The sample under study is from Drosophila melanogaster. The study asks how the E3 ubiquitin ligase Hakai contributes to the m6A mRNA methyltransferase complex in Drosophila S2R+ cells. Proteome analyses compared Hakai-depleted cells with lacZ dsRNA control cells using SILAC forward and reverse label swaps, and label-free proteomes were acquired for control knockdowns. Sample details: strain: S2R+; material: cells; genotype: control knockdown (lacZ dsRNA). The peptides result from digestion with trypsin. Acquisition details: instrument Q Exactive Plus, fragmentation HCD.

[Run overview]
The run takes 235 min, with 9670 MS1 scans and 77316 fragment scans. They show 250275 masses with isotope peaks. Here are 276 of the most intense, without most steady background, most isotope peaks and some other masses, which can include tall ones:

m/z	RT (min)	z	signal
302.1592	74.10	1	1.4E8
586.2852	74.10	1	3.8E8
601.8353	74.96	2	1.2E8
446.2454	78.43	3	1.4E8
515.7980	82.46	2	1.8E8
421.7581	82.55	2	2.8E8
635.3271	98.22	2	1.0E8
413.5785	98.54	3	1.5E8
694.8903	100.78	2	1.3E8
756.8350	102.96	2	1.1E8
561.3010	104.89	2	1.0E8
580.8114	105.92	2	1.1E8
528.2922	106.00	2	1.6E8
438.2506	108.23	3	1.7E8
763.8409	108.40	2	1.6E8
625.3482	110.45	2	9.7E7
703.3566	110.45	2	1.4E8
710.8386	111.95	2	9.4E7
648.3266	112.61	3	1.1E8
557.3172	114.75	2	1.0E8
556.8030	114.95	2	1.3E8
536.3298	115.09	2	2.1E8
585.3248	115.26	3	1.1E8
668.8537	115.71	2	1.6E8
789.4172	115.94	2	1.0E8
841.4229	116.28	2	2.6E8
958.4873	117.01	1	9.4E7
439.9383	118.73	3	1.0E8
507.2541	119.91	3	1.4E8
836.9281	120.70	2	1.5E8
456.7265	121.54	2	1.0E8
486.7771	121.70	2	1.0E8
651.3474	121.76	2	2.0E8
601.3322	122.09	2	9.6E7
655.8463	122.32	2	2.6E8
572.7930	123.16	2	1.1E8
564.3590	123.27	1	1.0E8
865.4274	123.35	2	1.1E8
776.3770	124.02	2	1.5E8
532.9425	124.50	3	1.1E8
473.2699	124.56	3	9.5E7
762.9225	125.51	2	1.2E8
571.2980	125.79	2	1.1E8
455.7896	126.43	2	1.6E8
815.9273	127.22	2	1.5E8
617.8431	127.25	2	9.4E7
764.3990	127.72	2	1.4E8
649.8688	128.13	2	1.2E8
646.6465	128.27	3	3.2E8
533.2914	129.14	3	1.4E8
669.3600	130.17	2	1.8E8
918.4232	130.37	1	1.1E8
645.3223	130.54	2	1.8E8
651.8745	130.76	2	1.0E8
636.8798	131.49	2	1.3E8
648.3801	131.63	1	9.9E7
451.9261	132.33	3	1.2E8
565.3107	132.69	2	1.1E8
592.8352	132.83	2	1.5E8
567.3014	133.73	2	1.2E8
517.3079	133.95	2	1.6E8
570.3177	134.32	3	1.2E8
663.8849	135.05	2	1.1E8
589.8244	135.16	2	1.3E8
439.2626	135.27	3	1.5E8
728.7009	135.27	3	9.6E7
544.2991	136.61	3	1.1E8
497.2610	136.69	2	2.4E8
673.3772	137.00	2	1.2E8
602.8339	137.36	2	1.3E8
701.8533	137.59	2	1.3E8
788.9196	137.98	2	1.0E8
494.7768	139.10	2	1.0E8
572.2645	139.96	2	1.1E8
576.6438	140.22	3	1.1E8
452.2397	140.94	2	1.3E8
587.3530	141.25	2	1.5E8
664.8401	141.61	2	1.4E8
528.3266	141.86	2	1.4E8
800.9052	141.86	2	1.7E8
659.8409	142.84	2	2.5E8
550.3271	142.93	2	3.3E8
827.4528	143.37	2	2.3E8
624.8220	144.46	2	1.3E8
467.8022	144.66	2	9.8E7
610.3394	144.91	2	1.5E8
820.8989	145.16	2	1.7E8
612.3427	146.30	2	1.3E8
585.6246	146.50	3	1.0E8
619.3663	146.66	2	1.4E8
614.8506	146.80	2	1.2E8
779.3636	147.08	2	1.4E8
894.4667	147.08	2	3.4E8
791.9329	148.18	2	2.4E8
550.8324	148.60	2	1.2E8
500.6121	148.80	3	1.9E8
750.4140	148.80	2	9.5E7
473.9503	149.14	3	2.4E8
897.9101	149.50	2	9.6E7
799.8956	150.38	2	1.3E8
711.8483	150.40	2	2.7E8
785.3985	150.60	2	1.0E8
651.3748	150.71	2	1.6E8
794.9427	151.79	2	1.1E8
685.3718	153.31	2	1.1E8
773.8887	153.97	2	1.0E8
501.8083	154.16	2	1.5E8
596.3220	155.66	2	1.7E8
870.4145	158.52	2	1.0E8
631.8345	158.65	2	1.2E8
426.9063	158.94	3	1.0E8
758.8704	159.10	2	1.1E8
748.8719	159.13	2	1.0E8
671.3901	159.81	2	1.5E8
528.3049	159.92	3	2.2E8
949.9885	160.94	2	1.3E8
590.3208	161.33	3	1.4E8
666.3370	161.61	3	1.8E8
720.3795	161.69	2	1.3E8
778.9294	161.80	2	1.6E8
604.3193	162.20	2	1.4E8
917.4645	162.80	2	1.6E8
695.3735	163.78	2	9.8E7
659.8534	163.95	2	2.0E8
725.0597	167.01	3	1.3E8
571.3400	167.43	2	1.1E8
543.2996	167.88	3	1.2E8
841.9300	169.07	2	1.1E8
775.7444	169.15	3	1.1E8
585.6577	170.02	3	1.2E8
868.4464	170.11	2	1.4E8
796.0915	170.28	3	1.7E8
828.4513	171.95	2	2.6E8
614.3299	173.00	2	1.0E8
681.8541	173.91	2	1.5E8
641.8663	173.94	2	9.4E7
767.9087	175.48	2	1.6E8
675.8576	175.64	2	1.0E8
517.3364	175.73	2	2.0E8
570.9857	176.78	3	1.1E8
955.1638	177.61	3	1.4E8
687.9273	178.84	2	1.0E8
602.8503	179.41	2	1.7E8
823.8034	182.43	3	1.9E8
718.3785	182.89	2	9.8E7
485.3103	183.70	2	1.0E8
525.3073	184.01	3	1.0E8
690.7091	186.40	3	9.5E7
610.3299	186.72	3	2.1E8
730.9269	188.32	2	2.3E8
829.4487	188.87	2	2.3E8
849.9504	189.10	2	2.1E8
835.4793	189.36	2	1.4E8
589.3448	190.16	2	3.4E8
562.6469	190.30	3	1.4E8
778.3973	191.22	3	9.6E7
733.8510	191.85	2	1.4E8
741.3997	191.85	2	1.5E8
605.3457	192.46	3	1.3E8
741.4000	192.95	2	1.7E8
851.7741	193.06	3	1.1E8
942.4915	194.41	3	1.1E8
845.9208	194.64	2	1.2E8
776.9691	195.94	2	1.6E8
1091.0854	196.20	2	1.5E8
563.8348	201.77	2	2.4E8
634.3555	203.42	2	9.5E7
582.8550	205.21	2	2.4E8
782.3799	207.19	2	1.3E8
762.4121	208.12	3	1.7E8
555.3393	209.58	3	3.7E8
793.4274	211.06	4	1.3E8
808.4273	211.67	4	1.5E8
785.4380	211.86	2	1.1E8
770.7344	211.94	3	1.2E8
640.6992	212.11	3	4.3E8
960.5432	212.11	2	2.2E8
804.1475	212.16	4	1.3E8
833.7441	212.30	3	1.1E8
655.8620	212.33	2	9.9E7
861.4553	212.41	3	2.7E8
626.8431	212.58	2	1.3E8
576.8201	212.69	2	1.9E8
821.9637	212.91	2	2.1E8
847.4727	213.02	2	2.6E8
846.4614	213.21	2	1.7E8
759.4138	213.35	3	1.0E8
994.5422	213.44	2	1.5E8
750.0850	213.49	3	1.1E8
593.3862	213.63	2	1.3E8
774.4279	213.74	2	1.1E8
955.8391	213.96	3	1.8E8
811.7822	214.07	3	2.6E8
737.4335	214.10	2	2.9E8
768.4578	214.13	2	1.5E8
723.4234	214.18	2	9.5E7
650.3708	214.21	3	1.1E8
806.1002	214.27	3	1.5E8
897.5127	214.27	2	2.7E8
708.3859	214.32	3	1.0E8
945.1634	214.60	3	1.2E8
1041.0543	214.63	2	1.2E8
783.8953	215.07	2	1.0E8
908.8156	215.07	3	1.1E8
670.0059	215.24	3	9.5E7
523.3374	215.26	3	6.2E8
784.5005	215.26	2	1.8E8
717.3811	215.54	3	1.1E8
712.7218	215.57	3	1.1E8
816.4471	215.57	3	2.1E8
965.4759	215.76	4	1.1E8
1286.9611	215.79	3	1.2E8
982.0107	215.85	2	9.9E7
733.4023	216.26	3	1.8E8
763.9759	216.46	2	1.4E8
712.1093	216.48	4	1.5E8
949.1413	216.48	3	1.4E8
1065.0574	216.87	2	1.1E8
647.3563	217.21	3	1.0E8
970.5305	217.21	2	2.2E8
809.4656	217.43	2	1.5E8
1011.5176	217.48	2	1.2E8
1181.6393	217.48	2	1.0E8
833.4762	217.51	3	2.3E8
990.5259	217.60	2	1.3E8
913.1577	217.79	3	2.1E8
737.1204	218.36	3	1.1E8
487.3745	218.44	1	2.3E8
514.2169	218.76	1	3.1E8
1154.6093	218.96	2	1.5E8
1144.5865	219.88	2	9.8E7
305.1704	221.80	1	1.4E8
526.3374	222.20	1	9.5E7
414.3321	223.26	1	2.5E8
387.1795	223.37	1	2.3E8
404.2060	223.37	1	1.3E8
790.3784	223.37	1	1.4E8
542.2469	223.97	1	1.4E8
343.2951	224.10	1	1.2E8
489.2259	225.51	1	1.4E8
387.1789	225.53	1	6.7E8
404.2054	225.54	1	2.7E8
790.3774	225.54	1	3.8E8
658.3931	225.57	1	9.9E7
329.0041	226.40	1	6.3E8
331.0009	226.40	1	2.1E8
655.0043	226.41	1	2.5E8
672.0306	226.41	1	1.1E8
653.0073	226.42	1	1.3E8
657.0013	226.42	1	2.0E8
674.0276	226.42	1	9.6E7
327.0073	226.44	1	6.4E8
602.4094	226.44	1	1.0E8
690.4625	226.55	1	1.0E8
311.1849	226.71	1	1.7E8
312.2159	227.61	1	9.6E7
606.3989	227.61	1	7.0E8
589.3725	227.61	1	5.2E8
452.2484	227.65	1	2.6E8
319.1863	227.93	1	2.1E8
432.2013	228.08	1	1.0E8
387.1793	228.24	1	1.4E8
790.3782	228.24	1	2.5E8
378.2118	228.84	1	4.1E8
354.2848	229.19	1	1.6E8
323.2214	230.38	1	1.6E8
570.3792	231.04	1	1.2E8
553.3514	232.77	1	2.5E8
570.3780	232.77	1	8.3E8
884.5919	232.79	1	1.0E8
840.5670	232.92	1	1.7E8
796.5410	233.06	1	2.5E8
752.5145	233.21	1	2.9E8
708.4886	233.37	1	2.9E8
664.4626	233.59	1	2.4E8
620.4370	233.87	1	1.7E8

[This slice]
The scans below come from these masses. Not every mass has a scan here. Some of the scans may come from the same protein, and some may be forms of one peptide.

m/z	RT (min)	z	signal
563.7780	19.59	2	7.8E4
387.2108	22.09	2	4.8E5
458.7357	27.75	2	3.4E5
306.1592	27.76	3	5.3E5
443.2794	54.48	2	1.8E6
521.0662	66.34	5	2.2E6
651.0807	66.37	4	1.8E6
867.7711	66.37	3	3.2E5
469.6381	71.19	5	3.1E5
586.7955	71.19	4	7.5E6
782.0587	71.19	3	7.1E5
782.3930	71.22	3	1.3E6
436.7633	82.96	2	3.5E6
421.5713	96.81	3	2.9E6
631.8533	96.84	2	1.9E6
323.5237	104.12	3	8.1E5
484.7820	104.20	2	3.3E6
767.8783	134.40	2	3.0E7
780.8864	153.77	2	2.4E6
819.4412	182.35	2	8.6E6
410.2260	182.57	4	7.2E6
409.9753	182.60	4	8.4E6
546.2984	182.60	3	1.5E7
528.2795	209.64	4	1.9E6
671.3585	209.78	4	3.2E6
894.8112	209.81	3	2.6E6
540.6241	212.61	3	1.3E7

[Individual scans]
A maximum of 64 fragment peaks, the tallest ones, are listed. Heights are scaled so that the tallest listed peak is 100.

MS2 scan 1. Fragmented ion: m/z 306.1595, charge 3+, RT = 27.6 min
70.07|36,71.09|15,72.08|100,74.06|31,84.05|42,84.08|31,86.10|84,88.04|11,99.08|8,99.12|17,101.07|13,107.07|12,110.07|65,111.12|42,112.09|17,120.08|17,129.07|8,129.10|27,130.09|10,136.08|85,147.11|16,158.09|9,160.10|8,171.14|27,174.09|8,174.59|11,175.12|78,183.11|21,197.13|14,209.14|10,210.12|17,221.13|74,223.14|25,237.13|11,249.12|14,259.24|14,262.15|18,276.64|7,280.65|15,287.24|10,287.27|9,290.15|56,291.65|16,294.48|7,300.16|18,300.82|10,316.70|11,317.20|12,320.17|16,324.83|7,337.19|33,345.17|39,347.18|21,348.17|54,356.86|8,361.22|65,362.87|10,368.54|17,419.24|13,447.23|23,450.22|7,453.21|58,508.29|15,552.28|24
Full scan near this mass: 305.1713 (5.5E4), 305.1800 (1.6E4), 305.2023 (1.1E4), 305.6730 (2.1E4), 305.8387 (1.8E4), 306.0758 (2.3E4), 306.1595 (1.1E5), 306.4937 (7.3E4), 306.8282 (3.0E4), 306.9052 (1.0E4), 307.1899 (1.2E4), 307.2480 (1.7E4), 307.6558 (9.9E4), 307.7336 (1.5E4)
Peak annotations:
175.12  y1
290.15  y2
453.21  y3
552.28  y4
276.64  y4^2
345.17  y5^2
158.09  y1-17
210.12  b2-18
347.18  b3-18
348.17  b3-17
174.09  b3-18^2
174.59  b3-17^2
447.23  b4-17
101.07  a1
300.16  p-18^3
209.14  internal VH-28
237.13  internal VH
72.08  imm(V)
84.05  imm(Q-17)
88.04  imm(D)
110.07  imm(H)
112.09  imm(R-17)
136.08  imm(Y)
Possible sequences:
1. QVHVYDR [99%]
From: Karst, isoform E (kst, A8JNJ6)

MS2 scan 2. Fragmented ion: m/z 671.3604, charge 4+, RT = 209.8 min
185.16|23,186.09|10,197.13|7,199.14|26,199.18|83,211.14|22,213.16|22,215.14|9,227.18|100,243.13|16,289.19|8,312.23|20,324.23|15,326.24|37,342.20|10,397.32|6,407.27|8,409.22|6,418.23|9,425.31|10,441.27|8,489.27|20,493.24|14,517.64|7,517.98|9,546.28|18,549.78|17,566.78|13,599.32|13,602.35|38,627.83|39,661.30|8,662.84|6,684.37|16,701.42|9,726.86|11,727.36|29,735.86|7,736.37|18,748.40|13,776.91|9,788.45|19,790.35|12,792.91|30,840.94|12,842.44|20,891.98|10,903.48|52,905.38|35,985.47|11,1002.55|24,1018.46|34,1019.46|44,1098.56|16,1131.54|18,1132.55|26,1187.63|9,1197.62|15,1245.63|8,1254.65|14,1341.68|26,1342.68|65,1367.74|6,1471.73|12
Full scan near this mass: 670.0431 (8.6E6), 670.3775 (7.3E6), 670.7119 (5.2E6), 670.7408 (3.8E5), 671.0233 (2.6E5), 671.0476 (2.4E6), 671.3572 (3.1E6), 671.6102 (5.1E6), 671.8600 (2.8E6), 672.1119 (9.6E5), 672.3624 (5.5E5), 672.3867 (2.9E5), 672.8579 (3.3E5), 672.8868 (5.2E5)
Peak annotations:
289.19  y3
418.23  y4
489.27  y5
602.35  y6
701.42  y7
788.45  y8
903.48  y9
1002.55  y10
1187.63  y12
985.47  b8
493.24  b8^2
1098.56  b9
549.78  b9^2
1197.62  b10
599.32  b10^2
1254.65  b11
627.83  b11^2
1367.74  b12
684.37  b12^2
748.40  b13^2
776.91  b14^2
840.94  b15^2
342.20  internal ELV
Possible sequences:
1. KHQVFESELVGIQGQVDSVLAEAAK [99%]
From: Karst, isoform E (kst, A8JNJ6)
Probable second peptide in the scan: ILVVIEPLLIDEDHYAR (3+), giving b2 227.18, b3 326.24, y3 409.22, b4 425.31, y4 546.28, y5 661.30, y6 790.35, y7 905.38, y8 1018.46, y9 1131.54, y11 1341.68

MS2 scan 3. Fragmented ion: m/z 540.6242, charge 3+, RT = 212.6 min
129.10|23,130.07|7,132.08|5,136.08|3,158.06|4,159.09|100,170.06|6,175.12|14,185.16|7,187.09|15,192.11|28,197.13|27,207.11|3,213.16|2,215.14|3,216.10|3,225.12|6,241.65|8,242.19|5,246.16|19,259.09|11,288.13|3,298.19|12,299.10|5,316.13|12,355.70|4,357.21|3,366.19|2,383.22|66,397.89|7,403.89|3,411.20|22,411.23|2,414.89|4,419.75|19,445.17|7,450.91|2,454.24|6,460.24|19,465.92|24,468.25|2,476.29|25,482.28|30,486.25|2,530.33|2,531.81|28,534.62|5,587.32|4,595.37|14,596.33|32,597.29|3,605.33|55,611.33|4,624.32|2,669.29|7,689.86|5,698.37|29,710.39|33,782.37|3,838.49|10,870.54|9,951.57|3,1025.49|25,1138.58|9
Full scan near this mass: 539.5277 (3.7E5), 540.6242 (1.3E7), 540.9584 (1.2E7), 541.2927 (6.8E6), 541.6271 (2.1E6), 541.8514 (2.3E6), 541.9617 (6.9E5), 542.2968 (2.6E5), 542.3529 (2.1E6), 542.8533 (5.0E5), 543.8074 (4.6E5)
Peak annotations:
175.12  y1
246.16  y2
383.22  y3
192.11  y3^2
482.28  y4
241.65  y4^2
595.37  y5
298.19  y5^2
710.39  y6
355.70  y6^2
838.49  y7
419.75  y7^2
951.57  y8
476.29  y8^2
605.33  y10^2
403.89  y10^3
698.37  y11^2
465.92  y11^3
225.12  b2
411.20  b3
669.29  b5
782.37  b6
1025.49  b8
1138.58  b9
366.19  y3-17
411.23  y7-17^2
531.81  y9-18^2
596.33  y10-18^2
689.86  y11-17^2
207.11  b2-18
197.13  a2
534.62  p-18^3
185.16  internal LV-28
213.16  internal LV
242.19  internal LK
259.09  internal EE
288.13  internal WE-28
316.13  internal WE
357.21  internal LKD
445.17  internal WEE
486.25  internal ELKD
159.09  imm(W)
Possible sequences:
1. [Gln->pyro-Glu]-QLWEELKDLVHAR [99%]
From: Karst, isoform E (kst, A8JNJ6)

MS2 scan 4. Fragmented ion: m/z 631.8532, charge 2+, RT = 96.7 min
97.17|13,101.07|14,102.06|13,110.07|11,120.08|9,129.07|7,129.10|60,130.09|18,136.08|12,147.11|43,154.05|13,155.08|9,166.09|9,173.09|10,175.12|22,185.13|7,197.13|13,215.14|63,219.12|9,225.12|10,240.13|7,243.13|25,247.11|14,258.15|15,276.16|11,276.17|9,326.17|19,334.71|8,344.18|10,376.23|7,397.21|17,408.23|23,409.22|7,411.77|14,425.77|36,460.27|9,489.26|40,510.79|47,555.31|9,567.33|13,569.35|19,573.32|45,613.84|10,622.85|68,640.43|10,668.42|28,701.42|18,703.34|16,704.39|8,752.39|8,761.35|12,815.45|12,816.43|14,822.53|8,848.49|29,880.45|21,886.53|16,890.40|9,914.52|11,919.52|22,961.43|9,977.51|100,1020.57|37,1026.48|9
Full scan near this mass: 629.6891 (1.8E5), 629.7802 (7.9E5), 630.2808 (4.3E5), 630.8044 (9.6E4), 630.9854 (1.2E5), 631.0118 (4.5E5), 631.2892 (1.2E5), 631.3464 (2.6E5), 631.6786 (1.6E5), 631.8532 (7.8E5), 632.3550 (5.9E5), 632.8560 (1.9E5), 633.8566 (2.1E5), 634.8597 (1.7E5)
Peak annotations:
147.11  y1
276.16  y2
573.32  y5
701.42  y6
848.49  y7
919.52  y8
460.27  y8^2
1020.57  y9
510.79  y9^2
567.33  y10^2
243.13  b2
344.18  b3
129.10  y1-18
130.09  y1-17
258.15  y2-18
555.31  y5-18
225.12  b2-18
326.17  b3-18
397.21  b4-18
102.06  a1
215.14  a2
622.85  p-18^2
155.08  internal TA-18
173.09  internal TA
276.17  internal FK
120.08  imm(F)
Possible sequences:
1. ELTAFKPSIEK [99%]
From: Karst, isoform E (kst, A8JNJ6)

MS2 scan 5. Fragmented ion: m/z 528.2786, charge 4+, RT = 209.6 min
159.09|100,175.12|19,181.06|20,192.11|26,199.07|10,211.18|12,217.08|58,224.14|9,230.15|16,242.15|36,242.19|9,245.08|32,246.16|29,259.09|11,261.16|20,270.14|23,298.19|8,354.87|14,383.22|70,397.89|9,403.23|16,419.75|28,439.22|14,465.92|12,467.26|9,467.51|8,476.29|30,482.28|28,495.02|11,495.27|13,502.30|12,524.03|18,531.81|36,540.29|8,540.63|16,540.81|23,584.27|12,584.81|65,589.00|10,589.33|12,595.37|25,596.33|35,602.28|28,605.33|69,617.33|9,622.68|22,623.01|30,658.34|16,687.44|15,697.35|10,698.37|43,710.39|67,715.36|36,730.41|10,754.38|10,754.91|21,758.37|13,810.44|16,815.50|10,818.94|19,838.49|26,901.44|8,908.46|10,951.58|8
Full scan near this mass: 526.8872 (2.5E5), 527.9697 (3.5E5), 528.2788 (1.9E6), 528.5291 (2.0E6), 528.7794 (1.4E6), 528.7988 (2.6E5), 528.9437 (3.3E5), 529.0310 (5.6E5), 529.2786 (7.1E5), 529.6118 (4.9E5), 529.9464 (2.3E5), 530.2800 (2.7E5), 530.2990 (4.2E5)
Relative to scan 3, the neutral mass is about 490.23 Da heavier. The peaks in common include that scan's y6, y7, y7^2, y8, y8^2, y10^2, y11^2 and y11^3. Moved by the same mass: scan 3's b2 to 715.36 (b6 here), b3 to 901.44 (b7 here).
Peak annotations:
175.12  y1
246.16  y2
383.22  y3
192.11  y3^2
482.28  y4
595.37  y5
298.19  y5^2
710.39  y6
838.49  y7
419.75  y7^2
951.58  y8
476.29  y8^2
540.81  y9^2
605.33  y10^2
698.37  y11^2
465.92  y11^3
754.91  y12^2
818.94  y13^2
589.00  y14^3
622.68  y15^3
467.26  y15^4
245.08  b2
602.28  b5
715.36  b6
901.44  b7
758.37  b12^2
531.81  y9-18^2
596.33  y10-18^2
810.44  y13-17^2
584.27  b5-18
697.35  b6-18
217.08  a2
524.03  p-17^4
230.15  internal TK
242.15  internal QL
242.19  internal LK
259.09  internal EE
159.09  imm(W)
467.51  y15^4 13C
589.33  y14^3 13C
623.01  y15^3 13C
Possible sequences:
1. DETKQLWEELKDLVHAR [99%]
From: Karst, isoform E (kst, A8JNJ6)

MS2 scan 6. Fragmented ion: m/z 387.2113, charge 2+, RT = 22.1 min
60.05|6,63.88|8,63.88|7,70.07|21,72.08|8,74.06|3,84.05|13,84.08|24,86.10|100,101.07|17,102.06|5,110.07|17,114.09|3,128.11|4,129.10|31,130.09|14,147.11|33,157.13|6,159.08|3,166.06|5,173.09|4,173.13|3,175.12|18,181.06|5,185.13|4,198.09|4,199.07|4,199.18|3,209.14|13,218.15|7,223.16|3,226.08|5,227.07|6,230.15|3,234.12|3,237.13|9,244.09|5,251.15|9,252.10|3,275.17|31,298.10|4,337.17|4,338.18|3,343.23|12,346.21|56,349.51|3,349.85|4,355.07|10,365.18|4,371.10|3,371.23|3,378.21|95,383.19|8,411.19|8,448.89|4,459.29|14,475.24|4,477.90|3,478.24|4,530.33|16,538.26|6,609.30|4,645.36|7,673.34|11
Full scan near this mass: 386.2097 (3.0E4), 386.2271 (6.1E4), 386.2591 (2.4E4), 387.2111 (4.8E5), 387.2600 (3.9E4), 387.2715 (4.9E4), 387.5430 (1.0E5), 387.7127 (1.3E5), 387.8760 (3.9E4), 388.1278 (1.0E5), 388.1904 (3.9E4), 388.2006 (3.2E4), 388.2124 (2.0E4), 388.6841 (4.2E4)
Peak annotations:
147.11  y1
218.15  y2
275.17  y3
346.21  y4
459.29  y5
230.15  y5^2
530.33  y6
645.36  y7
244.09  b2
129.10  y1-18
130.09  y1-17
226.08  b2-18
227.07  b2-17
298.10  b3-17
411.19  b4-17
538.26  b6-18
609.30  b7-18
101.07  a1
378.21  p-18^2
157.13  internal AL-28
185.13  internal AL
84.05  imm(Q-17)
84.08  imm(K-17)
86.10  imm(L/I)
Possible sequences:
1. QDALAGAK [99%]
From: Karst, isoform E (kst, A8JNJ6)

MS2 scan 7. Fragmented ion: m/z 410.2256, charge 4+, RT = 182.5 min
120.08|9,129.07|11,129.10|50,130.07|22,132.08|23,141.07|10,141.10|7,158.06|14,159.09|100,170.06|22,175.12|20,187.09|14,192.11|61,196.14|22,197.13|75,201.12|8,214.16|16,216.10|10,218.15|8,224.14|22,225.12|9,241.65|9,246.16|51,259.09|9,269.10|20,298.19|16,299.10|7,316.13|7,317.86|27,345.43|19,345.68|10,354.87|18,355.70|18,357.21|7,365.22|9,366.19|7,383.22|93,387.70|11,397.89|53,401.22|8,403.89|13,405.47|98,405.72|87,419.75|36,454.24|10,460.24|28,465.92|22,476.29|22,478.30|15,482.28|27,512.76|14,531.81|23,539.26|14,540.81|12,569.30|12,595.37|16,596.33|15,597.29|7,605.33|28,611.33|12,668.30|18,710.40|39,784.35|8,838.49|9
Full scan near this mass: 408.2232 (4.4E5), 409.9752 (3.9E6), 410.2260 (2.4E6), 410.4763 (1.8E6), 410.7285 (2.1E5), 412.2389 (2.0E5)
Peak annotations:
175.12  y1
246.16  y2
383.22  y3
192.11  y3^2
482.28  y4
241.65  y4^2
595.37  y5
298.19  y5^2
710.40  y6
355.70  y6^2
838.49  y7
419.75  y7^2
476.29  y8^2
317.86  y8^3
540.81  y9^2
605.33  y10^2
403.89  y10^3
465.92  y11^3
366.19  y3-17
531.81  y9-18^2
596.33  y10-18^2
224.14  b2-18
225.12  b2-17
539.26  b4-18
668.30  b5-18
512.76  b8-18^2
569.30  b9-18^2
214.16  a2
405.47  p-18^4
405.72  p-17^4
259.09  internal EE
316.13  internal WE
357.21  internal LKD
159.09  imm(W)
Possible sequences:
1. QLWEELKDLVHAR selected as M+1 [99%]
From: Karst, isoform E (kst, A8JNJ6)

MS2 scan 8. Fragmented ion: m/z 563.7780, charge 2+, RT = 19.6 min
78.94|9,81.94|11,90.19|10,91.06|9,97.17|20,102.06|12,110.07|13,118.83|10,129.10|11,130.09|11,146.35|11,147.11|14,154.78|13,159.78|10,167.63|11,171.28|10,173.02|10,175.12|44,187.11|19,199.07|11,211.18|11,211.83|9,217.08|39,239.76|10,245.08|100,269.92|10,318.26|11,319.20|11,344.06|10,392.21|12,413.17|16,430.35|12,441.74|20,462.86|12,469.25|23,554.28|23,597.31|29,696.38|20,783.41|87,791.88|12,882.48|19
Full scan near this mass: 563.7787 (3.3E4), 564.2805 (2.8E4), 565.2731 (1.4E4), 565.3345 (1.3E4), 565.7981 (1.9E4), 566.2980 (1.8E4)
Peak annotations:
147.11  y1
469.25  y4
597.31  y5
696.38  y6
783.41  y7
392.21  y7^2
882.48  y8
441.74  y8^2
245.08  b2
129.10  y1-18
130.09  y1-17
413.17  b4-18
217.08  a2
187.11  internal VS
102.06  imm(E)
110.07  imm(H)
Possible sequences:
1. DEVSVQGHQK [99%]
From: Karst, isoform E (kst, A8JNJ6)

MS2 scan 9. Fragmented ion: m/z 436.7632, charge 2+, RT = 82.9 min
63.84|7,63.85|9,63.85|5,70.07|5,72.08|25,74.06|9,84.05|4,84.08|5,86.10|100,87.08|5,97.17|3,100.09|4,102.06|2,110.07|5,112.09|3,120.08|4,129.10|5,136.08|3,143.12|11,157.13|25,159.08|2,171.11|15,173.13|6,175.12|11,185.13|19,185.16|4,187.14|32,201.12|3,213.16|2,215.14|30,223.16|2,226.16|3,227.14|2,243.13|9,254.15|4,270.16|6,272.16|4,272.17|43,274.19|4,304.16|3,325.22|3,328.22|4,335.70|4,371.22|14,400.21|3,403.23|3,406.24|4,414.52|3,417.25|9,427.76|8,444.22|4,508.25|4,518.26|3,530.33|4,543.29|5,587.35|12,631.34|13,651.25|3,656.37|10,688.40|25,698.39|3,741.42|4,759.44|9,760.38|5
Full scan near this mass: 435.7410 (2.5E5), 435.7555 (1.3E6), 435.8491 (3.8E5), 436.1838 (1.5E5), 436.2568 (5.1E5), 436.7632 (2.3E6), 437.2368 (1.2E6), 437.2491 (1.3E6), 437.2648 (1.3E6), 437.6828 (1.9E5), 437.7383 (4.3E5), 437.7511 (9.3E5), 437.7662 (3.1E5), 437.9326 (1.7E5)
Peak annotations:
175.12  y1
304.16  y2
417.25  y3
530.33  y4
587.35  y5
688.40  y6
759.44  y7
185.13  b2
335.70  y6-18^2
741.42  y7-18
371.22  y7-18^2
157.13  a2
427.76  p-18^2
143.12  internal GL-28
159.08  internal TG
171.11  internal GL
215.14  internal IE-28
243.13  internal IE
254.15  internal TGL-18
272.16  internal TGL
74.06  imm(T)
84.05  imm(E-18)
86.10  imm(L/I)
102.06  imm(E)
112.09  imm(R-17)
Possible sequences:
1. LATGLIER [99%]
From: Karst, isoform E (kst, A8JNJ6)

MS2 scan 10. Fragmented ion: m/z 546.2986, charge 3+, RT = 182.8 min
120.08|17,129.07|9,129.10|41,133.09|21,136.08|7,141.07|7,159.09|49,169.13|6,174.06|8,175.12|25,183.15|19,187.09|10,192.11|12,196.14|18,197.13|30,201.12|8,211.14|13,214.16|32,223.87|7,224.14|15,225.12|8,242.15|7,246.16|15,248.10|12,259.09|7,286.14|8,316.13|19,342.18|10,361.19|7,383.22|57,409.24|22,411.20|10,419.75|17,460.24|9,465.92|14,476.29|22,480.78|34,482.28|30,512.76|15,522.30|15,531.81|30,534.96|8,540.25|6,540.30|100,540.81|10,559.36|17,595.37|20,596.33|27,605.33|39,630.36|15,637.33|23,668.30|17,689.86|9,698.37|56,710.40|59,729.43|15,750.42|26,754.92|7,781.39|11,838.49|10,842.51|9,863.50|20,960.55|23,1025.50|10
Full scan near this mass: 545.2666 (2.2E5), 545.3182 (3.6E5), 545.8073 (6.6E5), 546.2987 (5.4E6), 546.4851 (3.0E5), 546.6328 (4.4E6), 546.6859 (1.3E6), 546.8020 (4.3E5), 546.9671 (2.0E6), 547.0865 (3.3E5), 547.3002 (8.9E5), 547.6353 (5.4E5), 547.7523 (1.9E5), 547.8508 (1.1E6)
Compared with scan 3, the neutral mass is about 17.02 Da heavier. The peaks in common include that scan's y5, y6, y7, y7^2, y8^2, y10^2, y11^2 and y11^3. Shifted by that mass: that scan's b2 to 242.15.
Peak annotations:
175.12  y1
246.16  y2
383.22  y3
192.11  y3^2
482.28  y4
595.37  y5
710.40  y6
838.49  y7
419.75  y7^2
476.29  y8^2
540.81  y9^2
605.33  y10^2
698.37  y11^2
465.92  y11^3
754.92  y12^2
242.15  b2
531.81  y9-18^2
596.33  y10-18^2
689.86  y11-17^2
224.14  b2-18
225.12  b2-17
411.20  b3-17
668.30  b5-18
781.39  b6-18
1025.50  b8-17
512.76  b8-18^2
214.16  a2
540.30  p-18^3
259.09  internal EE
316.13  internal WE
159.09  imm(W)
Possible sequences:
1. QLWEELKDLVHAR [99%]
From: Karst, isoform E (kst, A8JNJ6)
Probable second peptide in the scan: MPLIDFSIR (2+), giving b3 342.18, y4 522.30, y5 637.33, y6 750.42, y7 863.50, y8 960.55

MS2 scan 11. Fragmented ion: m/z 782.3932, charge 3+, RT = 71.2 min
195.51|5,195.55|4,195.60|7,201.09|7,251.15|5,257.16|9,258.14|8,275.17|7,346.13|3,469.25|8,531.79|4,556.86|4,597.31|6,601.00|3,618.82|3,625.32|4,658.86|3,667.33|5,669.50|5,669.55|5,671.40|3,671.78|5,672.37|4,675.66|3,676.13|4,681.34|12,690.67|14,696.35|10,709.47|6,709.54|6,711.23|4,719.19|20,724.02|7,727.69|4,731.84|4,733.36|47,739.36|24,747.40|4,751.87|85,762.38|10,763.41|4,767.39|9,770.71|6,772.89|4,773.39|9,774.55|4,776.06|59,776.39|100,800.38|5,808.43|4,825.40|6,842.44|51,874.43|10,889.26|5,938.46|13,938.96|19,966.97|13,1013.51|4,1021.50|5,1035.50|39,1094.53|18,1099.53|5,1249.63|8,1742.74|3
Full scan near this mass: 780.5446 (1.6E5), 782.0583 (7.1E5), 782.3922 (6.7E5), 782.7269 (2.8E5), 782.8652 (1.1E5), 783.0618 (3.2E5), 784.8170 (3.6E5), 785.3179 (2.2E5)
Peak annotations:
275.17  y2
469.25  y4
597.31  y5
751.87  y13^2
1094.53  y20^2
842.44  b8
667.33  b12^2
731.84  b13^2
874.43  b16^2
938.46  b17^2
966.97  b18^2
1035.50  b19^2
1099.53  b20^2
257.16  y2-18
258.14  y2-17
800.38  y14-18^2
825.40  b8-17
776.06  p-18^3
776.39  p-17^3
938.96  b17^2 13C
Possible sequences:
1. RPVLSSSDYGRDEVSVQGHQK selected as M+1 [90%]
From: Karst, isoform E (kst, A8JNJ6)

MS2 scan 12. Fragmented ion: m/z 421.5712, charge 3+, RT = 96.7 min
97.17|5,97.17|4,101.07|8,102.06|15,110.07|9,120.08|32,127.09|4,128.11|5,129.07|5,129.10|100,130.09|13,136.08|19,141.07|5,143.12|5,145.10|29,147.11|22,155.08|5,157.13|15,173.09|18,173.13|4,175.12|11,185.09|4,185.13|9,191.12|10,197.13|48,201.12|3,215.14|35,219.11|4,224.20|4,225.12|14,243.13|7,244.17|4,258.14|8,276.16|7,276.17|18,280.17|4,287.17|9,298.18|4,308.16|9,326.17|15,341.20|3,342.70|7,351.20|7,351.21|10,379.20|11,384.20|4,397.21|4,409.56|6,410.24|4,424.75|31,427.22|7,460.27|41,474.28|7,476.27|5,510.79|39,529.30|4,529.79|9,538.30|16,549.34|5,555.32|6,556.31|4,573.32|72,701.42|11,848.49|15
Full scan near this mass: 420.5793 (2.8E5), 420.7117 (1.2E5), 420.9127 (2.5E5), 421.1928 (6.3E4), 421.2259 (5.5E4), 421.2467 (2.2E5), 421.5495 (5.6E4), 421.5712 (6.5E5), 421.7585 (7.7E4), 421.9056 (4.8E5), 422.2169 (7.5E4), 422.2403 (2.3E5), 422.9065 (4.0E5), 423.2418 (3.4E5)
The same neutral mass as scan 4, at another charge and at about the same time. Shared peaks include scan 4's b2, y1, y2, y5, y6, y7, y8^2 and y9^2.
Peak annotations:
147.11  y1
276.16  y2
476.27  y4
573.32  y5
287.17  y5^2
701.42  y6
351.21  y6^2
848.49  y7
424.75  y7^2
460.27  y8^2
510.79  y9^2
243.13  b2
129.10  y1-18
130.09  y1-17
258.14  y2-18
555.32  y5-18
342.70  y6-17^2
225.12  b2-18
326.17  b3-18
397.21  b4-18
102.06  a1
215.14  a2
145.10  internal TA-28
155.08  internal TA-18
173.09  internal TA
173.13  internal SI-28
185.09  internal PS
191.12  internal AF-28
201.12  internal SI
219.11  internal AF
276.17  internal FK
280.17  internal PSI-18
298.18  internal PSI
427.22  internal PSIE
120.08  imm(F)
Possible sequences:
1. ELTAFKPSIEK [99%]
From: Karst, isoform E (kst, A8JNJ6)

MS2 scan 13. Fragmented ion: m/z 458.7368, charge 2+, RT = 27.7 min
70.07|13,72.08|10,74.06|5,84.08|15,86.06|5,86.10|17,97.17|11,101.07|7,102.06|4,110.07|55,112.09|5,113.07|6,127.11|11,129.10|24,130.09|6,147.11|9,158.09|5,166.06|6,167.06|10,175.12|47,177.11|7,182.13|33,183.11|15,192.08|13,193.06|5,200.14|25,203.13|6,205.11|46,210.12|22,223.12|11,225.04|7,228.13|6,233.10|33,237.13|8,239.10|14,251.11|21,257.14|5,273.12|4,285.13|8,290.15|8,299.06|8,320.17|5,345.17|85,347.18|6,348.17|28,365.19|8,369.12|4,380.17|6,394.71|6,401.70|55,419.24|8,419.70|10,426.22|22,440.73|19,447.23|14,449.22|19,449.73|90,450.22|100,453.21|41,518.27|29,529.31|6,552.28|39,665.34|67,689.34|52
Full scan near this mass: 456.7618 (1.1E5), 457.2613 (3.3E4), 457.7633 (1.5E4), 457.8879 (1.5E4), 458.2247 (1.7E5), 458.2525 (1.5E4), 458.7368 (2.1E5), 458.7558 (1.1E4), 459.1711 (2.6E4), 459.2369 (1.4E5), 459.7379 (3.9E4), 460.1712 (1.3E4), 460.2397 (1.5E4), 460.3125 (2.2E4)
The same neutral mass as scan 1, at another charge and at about the same time. Recurring here: that scan's y1, y2, y3, y4 and y5^2.
Peak annotations:
175.12  y1
290.15  y2
453.21  y3
552.28  y4
689.34  y5
345.17  y5^2
394.71  y6^2
228.13  b2
365.19  b3
158.09  y1-17
273.12  y2-17
210.12  b2-18
347.18  b3-18
348.17  b3-17
447.23  b4-17
101.07  a1
200.14  a2
449.73  p-18^2
450.22  p-17^2
237.13  internal VH
72.08  imm(V)
110.07  imm(H)
112.09  imm(R-17)
Possible sequences:
1. QVHVYDR [99%]
From: Karst, isoform E (kst, A8JNJ6)

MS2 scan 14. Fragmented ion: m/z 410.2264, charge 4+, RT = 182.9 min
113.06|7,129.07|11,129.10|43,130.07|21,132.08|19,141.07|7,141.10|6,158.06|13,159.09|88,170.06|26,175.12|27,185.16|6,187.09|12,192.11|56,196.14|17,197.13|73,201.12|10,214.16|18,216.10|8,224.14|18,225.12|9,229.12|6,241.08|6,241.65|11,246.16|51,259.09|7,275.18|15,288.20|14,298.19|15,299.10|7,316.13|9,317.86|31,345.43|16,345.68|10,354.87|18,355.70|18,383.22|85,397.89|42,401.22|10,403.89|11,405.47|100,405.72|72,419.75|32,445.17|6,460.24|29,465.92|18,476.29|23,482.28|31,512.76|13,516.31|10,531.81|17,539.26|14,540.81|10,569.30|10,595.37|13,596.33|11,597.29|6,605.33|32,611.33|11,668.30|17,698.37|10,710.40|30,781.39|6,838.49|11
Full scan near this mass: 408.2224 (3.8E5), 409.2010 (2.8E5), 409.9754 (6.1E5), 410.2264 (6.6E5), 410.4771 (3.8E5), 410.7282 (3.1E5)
Peak annotations:
175.12  y1
246.16  y2
383.22  y3
192.11  y3^2
482.28  y4
241.65  y4^2
595.37  y5
298.19  y5^2
710.40  y6
355.70  y6^2
838.49  y7
419.75  y7^2
476.29  y8^2
317.86  y8^3
540.81  y9^2
605.33  y10^2
403.89  y10^3
698.37  y11^2
465.92  y11^3
531.81  y9-18^2
596.33  y10-18^2
224.14  b2-18
225.12  b2-17
539.26  b4-18
668.30  b5-18
781.39  b6-18
512.76  b8-18^2
569.30  b9-18^2
214.16  a2
405.47  p-18^4
405.72  p-17^4
201.12  internal DL-28
229.12  internal DL
241.08  internal EE-18
259.09  internal EE
316.13  internal WE
445.17  internal WEE
159.09  imm(W)
Possible sequences:
1. QLWEELKDLVHAR selected as M+1 [99%]
From: Karst, isoform E (kst, A8JNJ6)

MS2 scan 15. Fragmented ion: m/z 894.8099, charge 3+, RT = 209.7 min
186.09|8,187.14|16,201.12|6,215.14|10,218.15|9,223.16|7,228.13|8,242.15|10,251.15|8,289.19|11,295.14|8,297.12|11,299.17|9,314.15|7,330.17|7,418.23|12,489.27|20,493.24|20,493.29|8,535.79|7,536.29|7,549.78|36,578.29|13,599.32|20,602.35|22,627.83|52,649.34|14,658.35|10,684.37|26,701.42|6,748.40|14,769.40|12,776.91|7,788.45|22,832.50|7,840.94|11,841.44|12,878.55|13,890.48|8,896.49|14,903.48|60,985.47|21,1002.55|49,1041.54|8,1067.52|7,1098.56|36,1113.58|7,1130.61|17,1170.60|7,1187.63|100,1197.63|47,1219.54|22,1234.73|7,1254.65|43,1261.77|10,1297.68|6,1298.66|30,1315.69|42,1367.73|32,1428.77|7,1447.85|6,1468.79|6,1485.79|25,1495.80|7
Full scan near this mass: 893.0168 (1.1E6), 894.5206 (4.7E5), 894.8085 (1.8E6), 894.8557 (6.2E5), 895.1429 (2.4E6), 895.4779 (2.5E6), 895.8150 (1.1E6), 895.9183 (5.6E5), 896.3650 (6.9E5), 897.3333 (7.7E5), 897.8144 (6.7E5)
Same neutral mass as scan 2, at another charge and at about the same time. The peaks in common include that scan's y4, y5, y6, y7, y8, y9, y10 and y12.
Peak annotations:
218.15  y2
289.19  y3
418.23  y4
489.27  y5
602.35  y6
701.42  y7
788.45  y8
903.48  y9
1002.55  y10
1130.61  y11
1187.63  y12
1315.69  y13
658.35  y13^2
1428.77  y14
1485.79  y15
493.29  b4
769.40  b6
985.47  b8
493.24  b8^2
1098.56  b9
549.78  b9^2
1197.63  b10
599.32  b10^2
1254.65  b11
627.83  b11^2
1367.73  b12
684.37  b12^2
1495.80  b13
748.40  b13^2
776.91  b14^2
840.94  b15^2
890.48  b16^2
201.12  y2-17
1113.58  y11-17
1170.60  y12-17
1297.68  y13-18
1298.66  y13-17
649.34  y13-18^2
186.09  internal QG
228.13  internal QV
242.15  internal IQ
299.17  internal GIQ
314.15  internal QGQ
330.17  internal SEL
841.44  b15^2 13C
Possible sequences:
1. KHQVFESELVGIQGQVDSVLAEAAK [99%]
From: Karst, isoform E (kst, A8JNJ6)

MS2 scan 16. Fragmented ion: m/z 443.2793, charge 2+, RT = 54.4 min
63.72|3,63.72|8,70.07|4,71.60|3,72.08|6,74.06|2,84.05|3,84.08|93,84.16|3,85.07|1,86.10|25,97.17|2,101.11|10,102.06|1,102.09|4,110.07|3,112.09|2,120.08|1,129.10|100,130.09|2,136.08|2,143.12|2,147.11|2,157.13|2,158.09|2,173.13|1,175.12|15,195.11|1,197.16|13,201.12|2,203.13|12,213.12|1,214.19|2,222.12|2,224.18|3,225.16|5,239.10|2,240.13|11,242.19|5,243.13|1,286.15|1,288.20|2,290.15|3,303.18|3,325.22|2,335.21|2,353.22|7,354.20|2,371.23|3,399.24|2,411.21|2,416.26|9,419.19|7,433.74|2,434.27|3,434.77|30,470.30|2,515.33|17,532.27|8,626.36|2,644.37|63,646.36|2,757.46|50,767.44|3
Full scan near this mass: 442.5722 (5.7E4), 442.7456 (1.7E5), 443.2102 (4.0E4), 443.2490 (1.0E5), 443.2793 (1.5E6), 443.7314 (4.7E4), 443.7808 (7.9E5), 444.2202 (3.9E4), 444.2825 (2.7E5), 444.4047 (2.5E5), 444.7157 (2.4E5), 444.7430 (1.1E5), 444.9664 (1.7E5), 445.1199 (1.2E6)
Peak annotations:
175.12  y1
303.18  y2
416.26  y3
515.33  y4
644.37  y5
757.46  y6
242.19  b2
371.23  b3
470.30  b4
158.09  y1-17
286.15  y2-17
399.24  y3-17
626.36  y5-18
224.18  b2-18
225.16  b2-17
353.22  b3-18
354.20  b3-17
101.11  a1
214.19  a2
434.27  p-18^2
434.77  p-17^2
243.13  internal LE
72.08  imm(V)
84.05  imm(E-18)
84.08  imm(K-17)
86.10  imm(L/I)
102.06  imm(E)
112.09  imm(R-17)
Possible sequences:
1. KLEVLQR [99%]
From: Karst, isoform E (kst, A8JNJ6)

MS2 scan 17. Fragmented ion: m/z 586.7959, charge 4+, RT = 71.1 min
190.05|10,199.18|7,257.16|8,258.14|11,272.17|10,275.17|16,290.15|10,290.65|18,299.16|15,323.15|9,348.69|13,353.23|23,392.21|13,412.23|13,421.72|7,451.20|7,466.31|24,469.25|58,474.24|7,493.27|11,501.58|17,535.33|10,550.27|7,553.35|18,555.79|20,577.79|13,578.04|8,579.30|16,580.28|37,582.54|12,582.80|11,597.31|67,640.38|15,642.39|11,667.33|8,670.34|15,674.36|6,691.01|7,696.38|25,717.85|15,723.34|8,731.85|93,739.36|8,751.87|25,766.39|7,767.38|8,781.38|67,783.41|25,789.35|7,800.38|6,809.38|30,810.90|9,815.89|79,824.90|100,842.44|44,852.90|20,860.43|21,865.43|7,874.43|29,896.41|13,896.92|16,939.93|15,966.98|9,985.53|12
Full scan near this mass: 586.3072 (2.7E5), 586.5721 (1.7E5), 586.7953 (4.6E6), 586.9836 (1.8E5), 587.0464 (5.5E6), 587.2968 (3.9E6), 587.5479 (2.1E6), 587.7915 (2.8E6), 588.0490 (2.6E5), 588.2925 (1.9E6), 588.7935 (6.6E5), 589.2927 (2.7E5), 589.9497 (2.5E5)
Compared with scan 8, the neutral mass is about 1217.61 Da heavier. The peaks in common include that scan's y4, y5, y6, y7 and y7^2.
Peak annotations:
275.17  y2
412.23  y3
469.25  y4
597.31  y5
299.16  y5^2
696.38  y6
348.69  y6^2
783.41  y7
392.21  y7^2
670.34  y12^2
751.87  y13^2
501.58  y13^3
809.38  y14^2
852.90  y15^2
896.41  y16^2
939.93  y17^2
353.23  b3
466.31  b4
553.35  b5
640.38  b6
842.44  b8
421.72  b8^2
667.33  b12^2
731.85  b13^2
781.38  b14^2
824.90  b15^2
550.27  b15^3
874.43  b16^2
966.98  b18^2
257.16  y2-18
258.14  y2-17
580.28  y5-17
290.65  y5-17^2
766.39  y7-17
800.38  y14-18^2
535.33  b5-18
723.34  b13-17^2
815.89  b15-18^2
865.43  b16-18^2
582.54  p-17^4
323.15  internal QGH
451.20  internal QGHQ
582.80  p-17^4 13C
896.92  y16^2 13C
Possible sequences:
1. RPVLSSSDYGRDEVSVQGHQK [99%]
From: Karst, isoform E (kst, A8JNJ6)

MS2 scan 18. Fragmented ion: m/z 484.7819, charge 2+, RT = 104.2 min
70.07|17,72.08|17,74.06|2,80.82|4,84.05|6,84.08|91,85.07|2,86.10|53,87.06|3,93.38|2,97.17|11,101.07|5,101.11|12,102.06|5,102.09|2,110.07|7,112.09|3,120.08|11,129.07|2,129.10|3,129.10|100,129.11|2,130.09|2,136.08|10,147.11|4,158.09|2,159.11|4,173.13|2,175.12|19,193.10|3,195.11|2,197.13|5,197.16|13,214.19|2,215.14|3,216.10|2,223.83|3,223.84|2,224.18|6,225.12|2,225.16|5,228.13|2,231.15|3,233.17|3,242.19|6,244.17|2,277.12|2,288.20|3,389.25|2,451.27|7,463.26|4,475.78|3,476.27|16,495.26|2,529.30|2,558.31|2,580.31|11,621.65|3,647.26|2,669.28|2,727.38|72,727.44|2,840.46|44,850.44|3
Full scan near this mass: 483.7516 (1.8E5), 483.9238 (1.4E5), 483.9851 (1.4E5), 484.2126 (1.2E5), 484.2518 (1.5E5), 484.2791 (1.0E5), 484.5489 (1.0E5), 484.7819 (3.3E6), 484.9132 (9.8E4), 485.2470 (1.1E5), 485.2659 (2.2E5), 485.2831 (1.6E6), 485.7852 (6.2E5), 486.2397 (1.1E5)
Peak annotations:
175.12  y1
288.20  y2
451.27  y3
580.31  y4
727.38  y5
840.46  y6
242.19  b2
389.25  b3
158.09  y1-17
224.18  b2-18
225.16  b2-17
101.11  a1
214.19  a2
475.78  p-18^2
476.27  p-17^2
277.12  internal FE
84.05  imm(E-18)
84.08  imm(K-17)
86.10  imm(L/I)
102.06  imm(E)
112.09  imm(R-17)
120.08  imm(F)
136.08  imm(Y)
Possible sequences:
1. KLFEYLR [99%]
From: Karst, isoform E (kst, A8JNJ6)

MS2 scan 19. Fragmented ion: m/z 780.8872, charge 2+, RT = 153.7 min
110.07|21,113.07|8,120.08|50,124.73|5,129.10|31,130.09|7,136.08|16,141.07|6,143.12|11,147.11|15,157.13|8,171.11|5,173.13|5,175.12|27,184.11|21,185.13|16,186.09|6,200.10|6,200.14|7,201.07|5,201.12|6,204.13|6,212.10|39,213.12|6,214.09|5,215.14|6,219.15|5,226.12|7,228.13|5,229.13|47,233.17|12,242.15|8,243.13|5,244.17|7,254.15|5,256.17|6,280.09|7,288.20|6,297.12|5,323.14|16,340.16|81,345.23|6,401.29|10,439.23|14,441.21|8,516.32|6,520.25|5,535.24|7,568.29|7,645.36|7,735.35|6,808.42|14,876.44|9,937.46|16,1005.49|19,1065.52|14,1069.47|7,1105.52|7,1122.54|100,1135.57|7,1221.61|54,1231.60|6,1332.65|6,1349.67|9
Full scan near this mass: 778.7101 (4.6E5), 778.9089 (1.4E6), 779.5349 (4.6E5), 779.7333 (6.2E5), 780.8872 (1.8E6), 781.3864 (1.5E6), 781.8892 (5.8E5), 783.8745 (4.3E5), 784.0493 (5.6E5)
Peak annotations:
175.12  y1
288.20  y2
401.29  y3
516.32  y4
645.36  y5
808.42  y6
937.46  y7
1065.52  y8
1122.54  y9
1221.61  y10
1349.67  y11
141.07  b1
212.10  b2
340.16  b3
439.23  b4
1105.52  y9-17
1332.65  y11-17
323.14  b3-17
113.07  a1
184.11  a2
186.09  internal GQ
200.10  internal AQ
200.14  internal QV-28
228.13  internal QV
136.08  imm(Y)
Possible sequences:
1. [Delta:H(2)C(2)]-NAQVGQEYEDLLR [90%]
From: Karst, isoform E (kst, A8JNJ6)

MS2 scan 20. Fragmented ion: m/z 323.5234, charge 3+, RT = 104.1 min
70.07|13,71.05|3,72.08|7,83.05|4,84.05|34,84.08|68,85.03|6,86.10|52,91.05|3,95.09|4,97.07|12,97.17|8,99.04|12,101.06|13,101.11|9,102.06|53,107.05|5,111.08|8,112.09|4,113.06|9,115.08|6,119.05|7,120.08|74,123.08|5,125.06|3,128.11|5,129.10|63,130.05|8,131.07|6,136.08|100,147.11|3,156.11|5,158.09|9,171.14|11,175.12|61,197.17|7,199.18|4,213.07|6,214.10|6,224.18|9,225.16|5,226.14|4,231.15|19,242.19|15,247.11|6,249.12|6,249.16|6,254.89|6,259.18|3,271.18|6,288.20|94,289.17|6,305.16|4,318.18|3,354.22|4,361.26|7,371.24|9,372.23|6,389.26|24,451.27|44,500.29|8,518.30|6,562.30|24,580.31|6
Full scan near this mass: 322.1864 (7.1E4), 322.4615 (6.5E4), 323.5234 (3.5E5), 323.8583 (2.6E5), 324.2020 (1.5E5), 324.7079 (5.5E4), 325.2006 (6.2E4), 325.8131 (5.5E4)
Same neutral mass as scan 18, at another charge and at about the same time. The peaks in common include scan 18's b2, b3, y1, y2, y3 and y4.
Peak annotations:
175.12  y1
288.20  y2
451.27  y3
226.14  y3^2
580.31  y4
242.19  b2
389.26  b3
518.30  b4
158.09  y1-17
271.18  y2-17
562.30  y4-18
224.18  b2-18
225.16  b2-17
371.24  b3-18
372.23  b3-17
500.29  b4-18
101.11  a1
361.26  a3
84.05  imm(E-18)
84.08  imm(K-17)
86.10  imm(L/I)
102.06  imm(E)
112.09  imm(R-17)
120.08  imm(F)
136.08  imm(Y)
Possible sequences:
1. KLFEYLR [99%]
From: Karst, isoform E (kst, A8JNJ6)

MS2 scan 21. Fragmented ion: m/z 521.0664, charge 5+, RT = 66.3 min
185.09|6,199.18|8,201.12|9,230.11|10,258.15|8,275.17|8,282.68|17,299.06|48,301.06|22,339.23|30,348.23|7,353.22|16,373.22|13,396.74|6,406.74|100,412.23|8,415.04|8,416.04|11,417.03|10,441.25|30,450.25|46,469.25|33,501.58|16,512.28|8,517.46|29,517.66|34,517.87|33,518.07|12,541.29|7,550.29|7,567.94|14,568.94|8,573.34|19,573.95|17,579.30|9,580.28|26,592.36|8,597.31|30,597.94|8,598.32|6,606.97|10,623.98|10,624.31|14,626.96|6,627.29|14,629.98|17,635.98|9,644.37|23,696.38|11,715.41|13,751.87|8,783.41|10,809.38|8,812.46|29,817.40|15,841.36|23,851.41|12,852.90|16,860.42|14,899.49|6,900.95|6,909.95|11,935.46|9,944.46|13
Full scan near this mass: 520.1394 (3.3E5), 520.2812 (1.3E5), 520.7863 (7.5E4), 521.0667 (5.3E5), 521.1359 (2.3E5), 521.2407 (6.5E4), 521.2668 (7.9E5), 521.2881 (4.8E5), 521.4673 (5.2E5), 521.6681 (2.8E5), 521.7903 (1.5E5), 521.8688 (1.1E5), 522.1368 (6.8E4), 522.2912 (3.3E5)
Compared with scan 17, the neutral mass is about 257.14 Da heavier. Recurring here: that scan's y4, y5, y6, y7, y13^2, y13^3, y14^2 and y15^2. Moved by the same mass, divided by the ion's charge: that scan's b8^2 to 550.29 (b10^2 here), b13^2 to 860.42 (b15^2 here), b14^2 to 909.95 (b16^2 here), b15^3 to 635.98 (b17^3 here).
Peak annotations:
275.17  y2
412.23  y3
469.25  y4
597.31  y5
696.38  y6
783.41  y7
751.87  y13^2
501.58  y13^3
809.38  y14^2
852.90  y15^2
568.94  y15^3
597.94  y16^3
626.96  y17^3
258.15  b2
550.29  b10^2
860.42  b15^2
573.95  b15^3
909.95  b16^2
606.97  b16^3
635.98  b17^3
580.28  y5-17
592.36  b5-18
353.22  b6-18^2
396.74  b7-18^2
541.29  b10-18^2
851.41  b15-18^2
900.95  b16-18^2
944.46  b17-18^2
517.46  p-18^5
517.66  p-17^5
517.87  p-17^5 13C
518.07  p-17^5 13C2
627.29  y17^3 13C
Possible sequences:
1. EKRPVLSSSDYGRDEVSVQGHQK [99%]
From: Karst, isoform E (kst, A8JNJ6)
Probable second peptide in the scan: AASPAASLPTR (2+), giving b3 230.11, y3 373.22, y5 573.34, y6 644.37, y7 715.41, y8 812.46, y9 899.49

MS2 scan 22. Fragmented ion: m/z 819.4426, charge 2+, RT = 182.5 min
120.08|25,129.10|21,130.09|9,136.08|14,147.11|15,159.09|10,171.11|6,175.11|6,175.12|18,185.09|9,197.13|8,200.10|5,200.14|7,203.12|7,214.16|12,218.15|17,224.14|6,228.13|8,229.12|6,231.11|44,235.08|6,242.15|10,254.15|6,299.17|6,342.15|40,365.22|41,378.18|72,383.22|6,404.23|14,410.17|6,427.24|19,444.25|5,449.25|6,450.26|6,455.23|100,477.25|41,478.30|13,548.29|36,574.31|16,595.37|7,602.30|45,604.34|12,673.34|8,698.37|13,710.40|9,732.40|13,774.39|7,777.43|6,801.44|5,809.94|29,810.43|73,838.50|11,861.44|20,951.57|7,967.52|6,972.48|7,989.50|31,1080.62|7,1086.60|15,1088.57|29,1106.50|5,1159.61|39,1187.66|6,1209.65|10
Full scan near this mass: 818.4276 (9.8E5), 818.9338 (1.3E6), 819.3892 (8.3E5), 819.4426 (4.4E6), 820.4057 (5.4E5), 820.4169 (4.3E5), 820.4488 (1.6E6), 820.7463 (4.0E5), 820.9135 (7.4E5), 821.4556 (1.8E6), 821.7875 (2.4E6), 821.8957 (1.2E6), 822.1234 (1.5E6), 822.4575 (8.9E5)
Peak annotations:
175.12  y1
383.22  y3
595.37  y5
710.40  y6
838.50  y7
951.57  y8
1080.62  y9
1209.65  y10
698.37  y11^2
242.15  b2
224.14  b2-18
214.16  a2
809.94  p-18^2
810.43  p-17^2
159.09  imm(W)
Possible sequences:
1. QLWEELKDLVHAR selected as M+1 [95%]
From: Karst, isoform E (kst, A8JNJ6)

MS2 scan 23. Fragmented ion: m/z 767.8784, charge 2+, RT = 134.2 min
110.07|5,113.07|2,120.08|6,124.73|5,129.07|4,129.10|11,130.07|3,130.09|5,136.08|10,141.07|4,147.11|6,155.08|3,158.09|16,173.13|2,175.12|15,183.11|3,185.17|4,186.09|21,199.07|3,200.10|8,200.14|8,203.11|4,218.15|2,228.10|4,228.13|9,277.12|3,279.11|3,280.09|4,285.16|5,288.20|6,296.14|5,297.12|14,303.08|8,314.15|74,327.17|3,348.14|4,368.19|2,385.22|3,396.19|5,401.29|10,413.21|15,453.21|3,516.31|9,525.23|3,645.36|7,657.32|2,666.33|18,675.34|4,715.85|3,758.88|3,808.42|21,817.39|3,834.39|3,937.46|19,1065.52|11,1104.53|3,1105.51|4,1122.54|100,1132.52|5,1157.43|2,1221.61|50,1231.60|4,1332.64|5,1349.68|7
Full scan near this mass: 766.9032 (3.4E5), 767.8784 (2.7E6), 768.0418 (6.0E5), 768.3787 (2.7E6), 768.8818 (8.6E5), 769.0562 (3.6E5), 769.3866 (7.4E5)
Against scan 19, the neutral mass is about 26.02 Da lighter. Recurring here: that scan's y4, y5, y6, y7, y8, y9, y10 and y11. Shifted by that mass: that scan's b2 to 186.09, b3 to 314.15, b4 to 413.21.
Peak annotations:
175.12  y1
288.20  y2
401.29  y3
516.31  y4
645.36  y5
808.42  y6
937.46  y7
1065.52  y8
1122.54  y9
1221.61  y10
1349.68  y11
675.34  y11^2
186.09  b2
314.15  b3
413.21  b4
1104.53  y9-18
1105.51  y9-17
1332.64  y11-17
666.33  y11-18^2
296.14  b3-18
297.12  b3-17
396.19  b4-17
453.21  b5-17
158.09  a2
385.22  a4
758.88  p-18^2
200.10  internal AQ
200.14  internal QV-28
228.13  internal QV
285.16  internal QVG
136.08  imm(Y)
Possible sequences:
1. NAQVGQEYEDLLR [99%]
From: Karst, isoform E (kst, A8JNJ6)

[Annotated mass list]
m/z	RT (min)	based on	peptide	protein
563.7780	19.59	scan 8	DEVSVQGHQK	kst
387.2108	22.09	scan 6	QDALAGAK	kst
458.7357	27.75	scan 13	QVHVYDR	kst
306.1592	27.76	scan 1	QVHVYDR	kst
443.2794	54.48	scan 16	KLEVLQR	kst
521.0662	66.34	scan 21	EKRPVLSSSDYGRDEVSVQGHQK	kst
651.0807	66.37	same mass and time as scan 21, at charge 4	EKRPVLSSSDYGRDEVSVQGHQK	kst
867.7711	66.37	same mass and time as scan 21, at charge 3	EKRPVLSSSDYGRDEVSVQGHQK	kst
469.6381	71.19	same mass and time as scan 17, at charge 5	RPVLSSSDYGRDEVSVQGHQK	kst
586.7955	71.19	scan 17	RPVLSSSDYGRDEVSVQGHQK	kst
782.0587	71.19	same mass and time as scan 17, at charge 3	RPVLSSSDYGRDEVSVQGHQK	kst
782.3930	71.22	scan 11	RPVLSSSDYGRDEVSVQGHQK selected as M+1	kst
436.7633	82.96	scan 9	LATGLIER	kst
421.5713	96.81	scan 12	ELTAFKPSIEK	kst
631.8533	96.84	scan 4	ELTAFKPSIEK	kst
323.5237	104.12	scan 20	KLFEYLR	kst
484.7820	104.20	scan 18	KLFEYLR	kst
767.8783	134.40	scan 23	NAQVGQEYEDLLR	kst
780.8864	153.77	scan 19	[Delta:H(2)C(2)]-NAQVGQEYEDLLR	kst
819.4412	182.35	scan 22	QLWEELKDLVHAR selected as M+1	kst
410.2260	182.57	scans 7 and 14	QLWEELKDLVHAR selected as M+1	kst
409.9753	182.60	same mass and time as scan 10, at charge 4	QLWEELKDLVHAR	kst
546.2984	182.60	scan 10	QLWEELKDLVHAR	kst
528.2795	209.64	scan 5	DETKQLWEELKDLVHAR	kst
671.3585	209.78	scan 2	KHQVFESELVGIQGQVDSVLAEAAK	kst
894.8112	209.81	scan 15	KHQVFESELVGIQGQVDSVLAEAAK	kst
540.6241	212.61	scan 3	[Gln->pyro-Glu]-QLWEELKDLVHAR	kst

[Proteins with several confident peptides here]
- Scans 1, 2, 3, 4, 5, 6, 7, 8, 9, 10, 11, 12, 13, 14, 15, 16, 17, 18, 19, 20, 21, 22 and 23: 13 peptides of Karst, isoform E (kst, A8JNJ6). These scans cover residues 3164-3204, 3208-3215, 3227-3239, 3253-3259, 3334-3365 and 3399-3423 of its 4337 residues.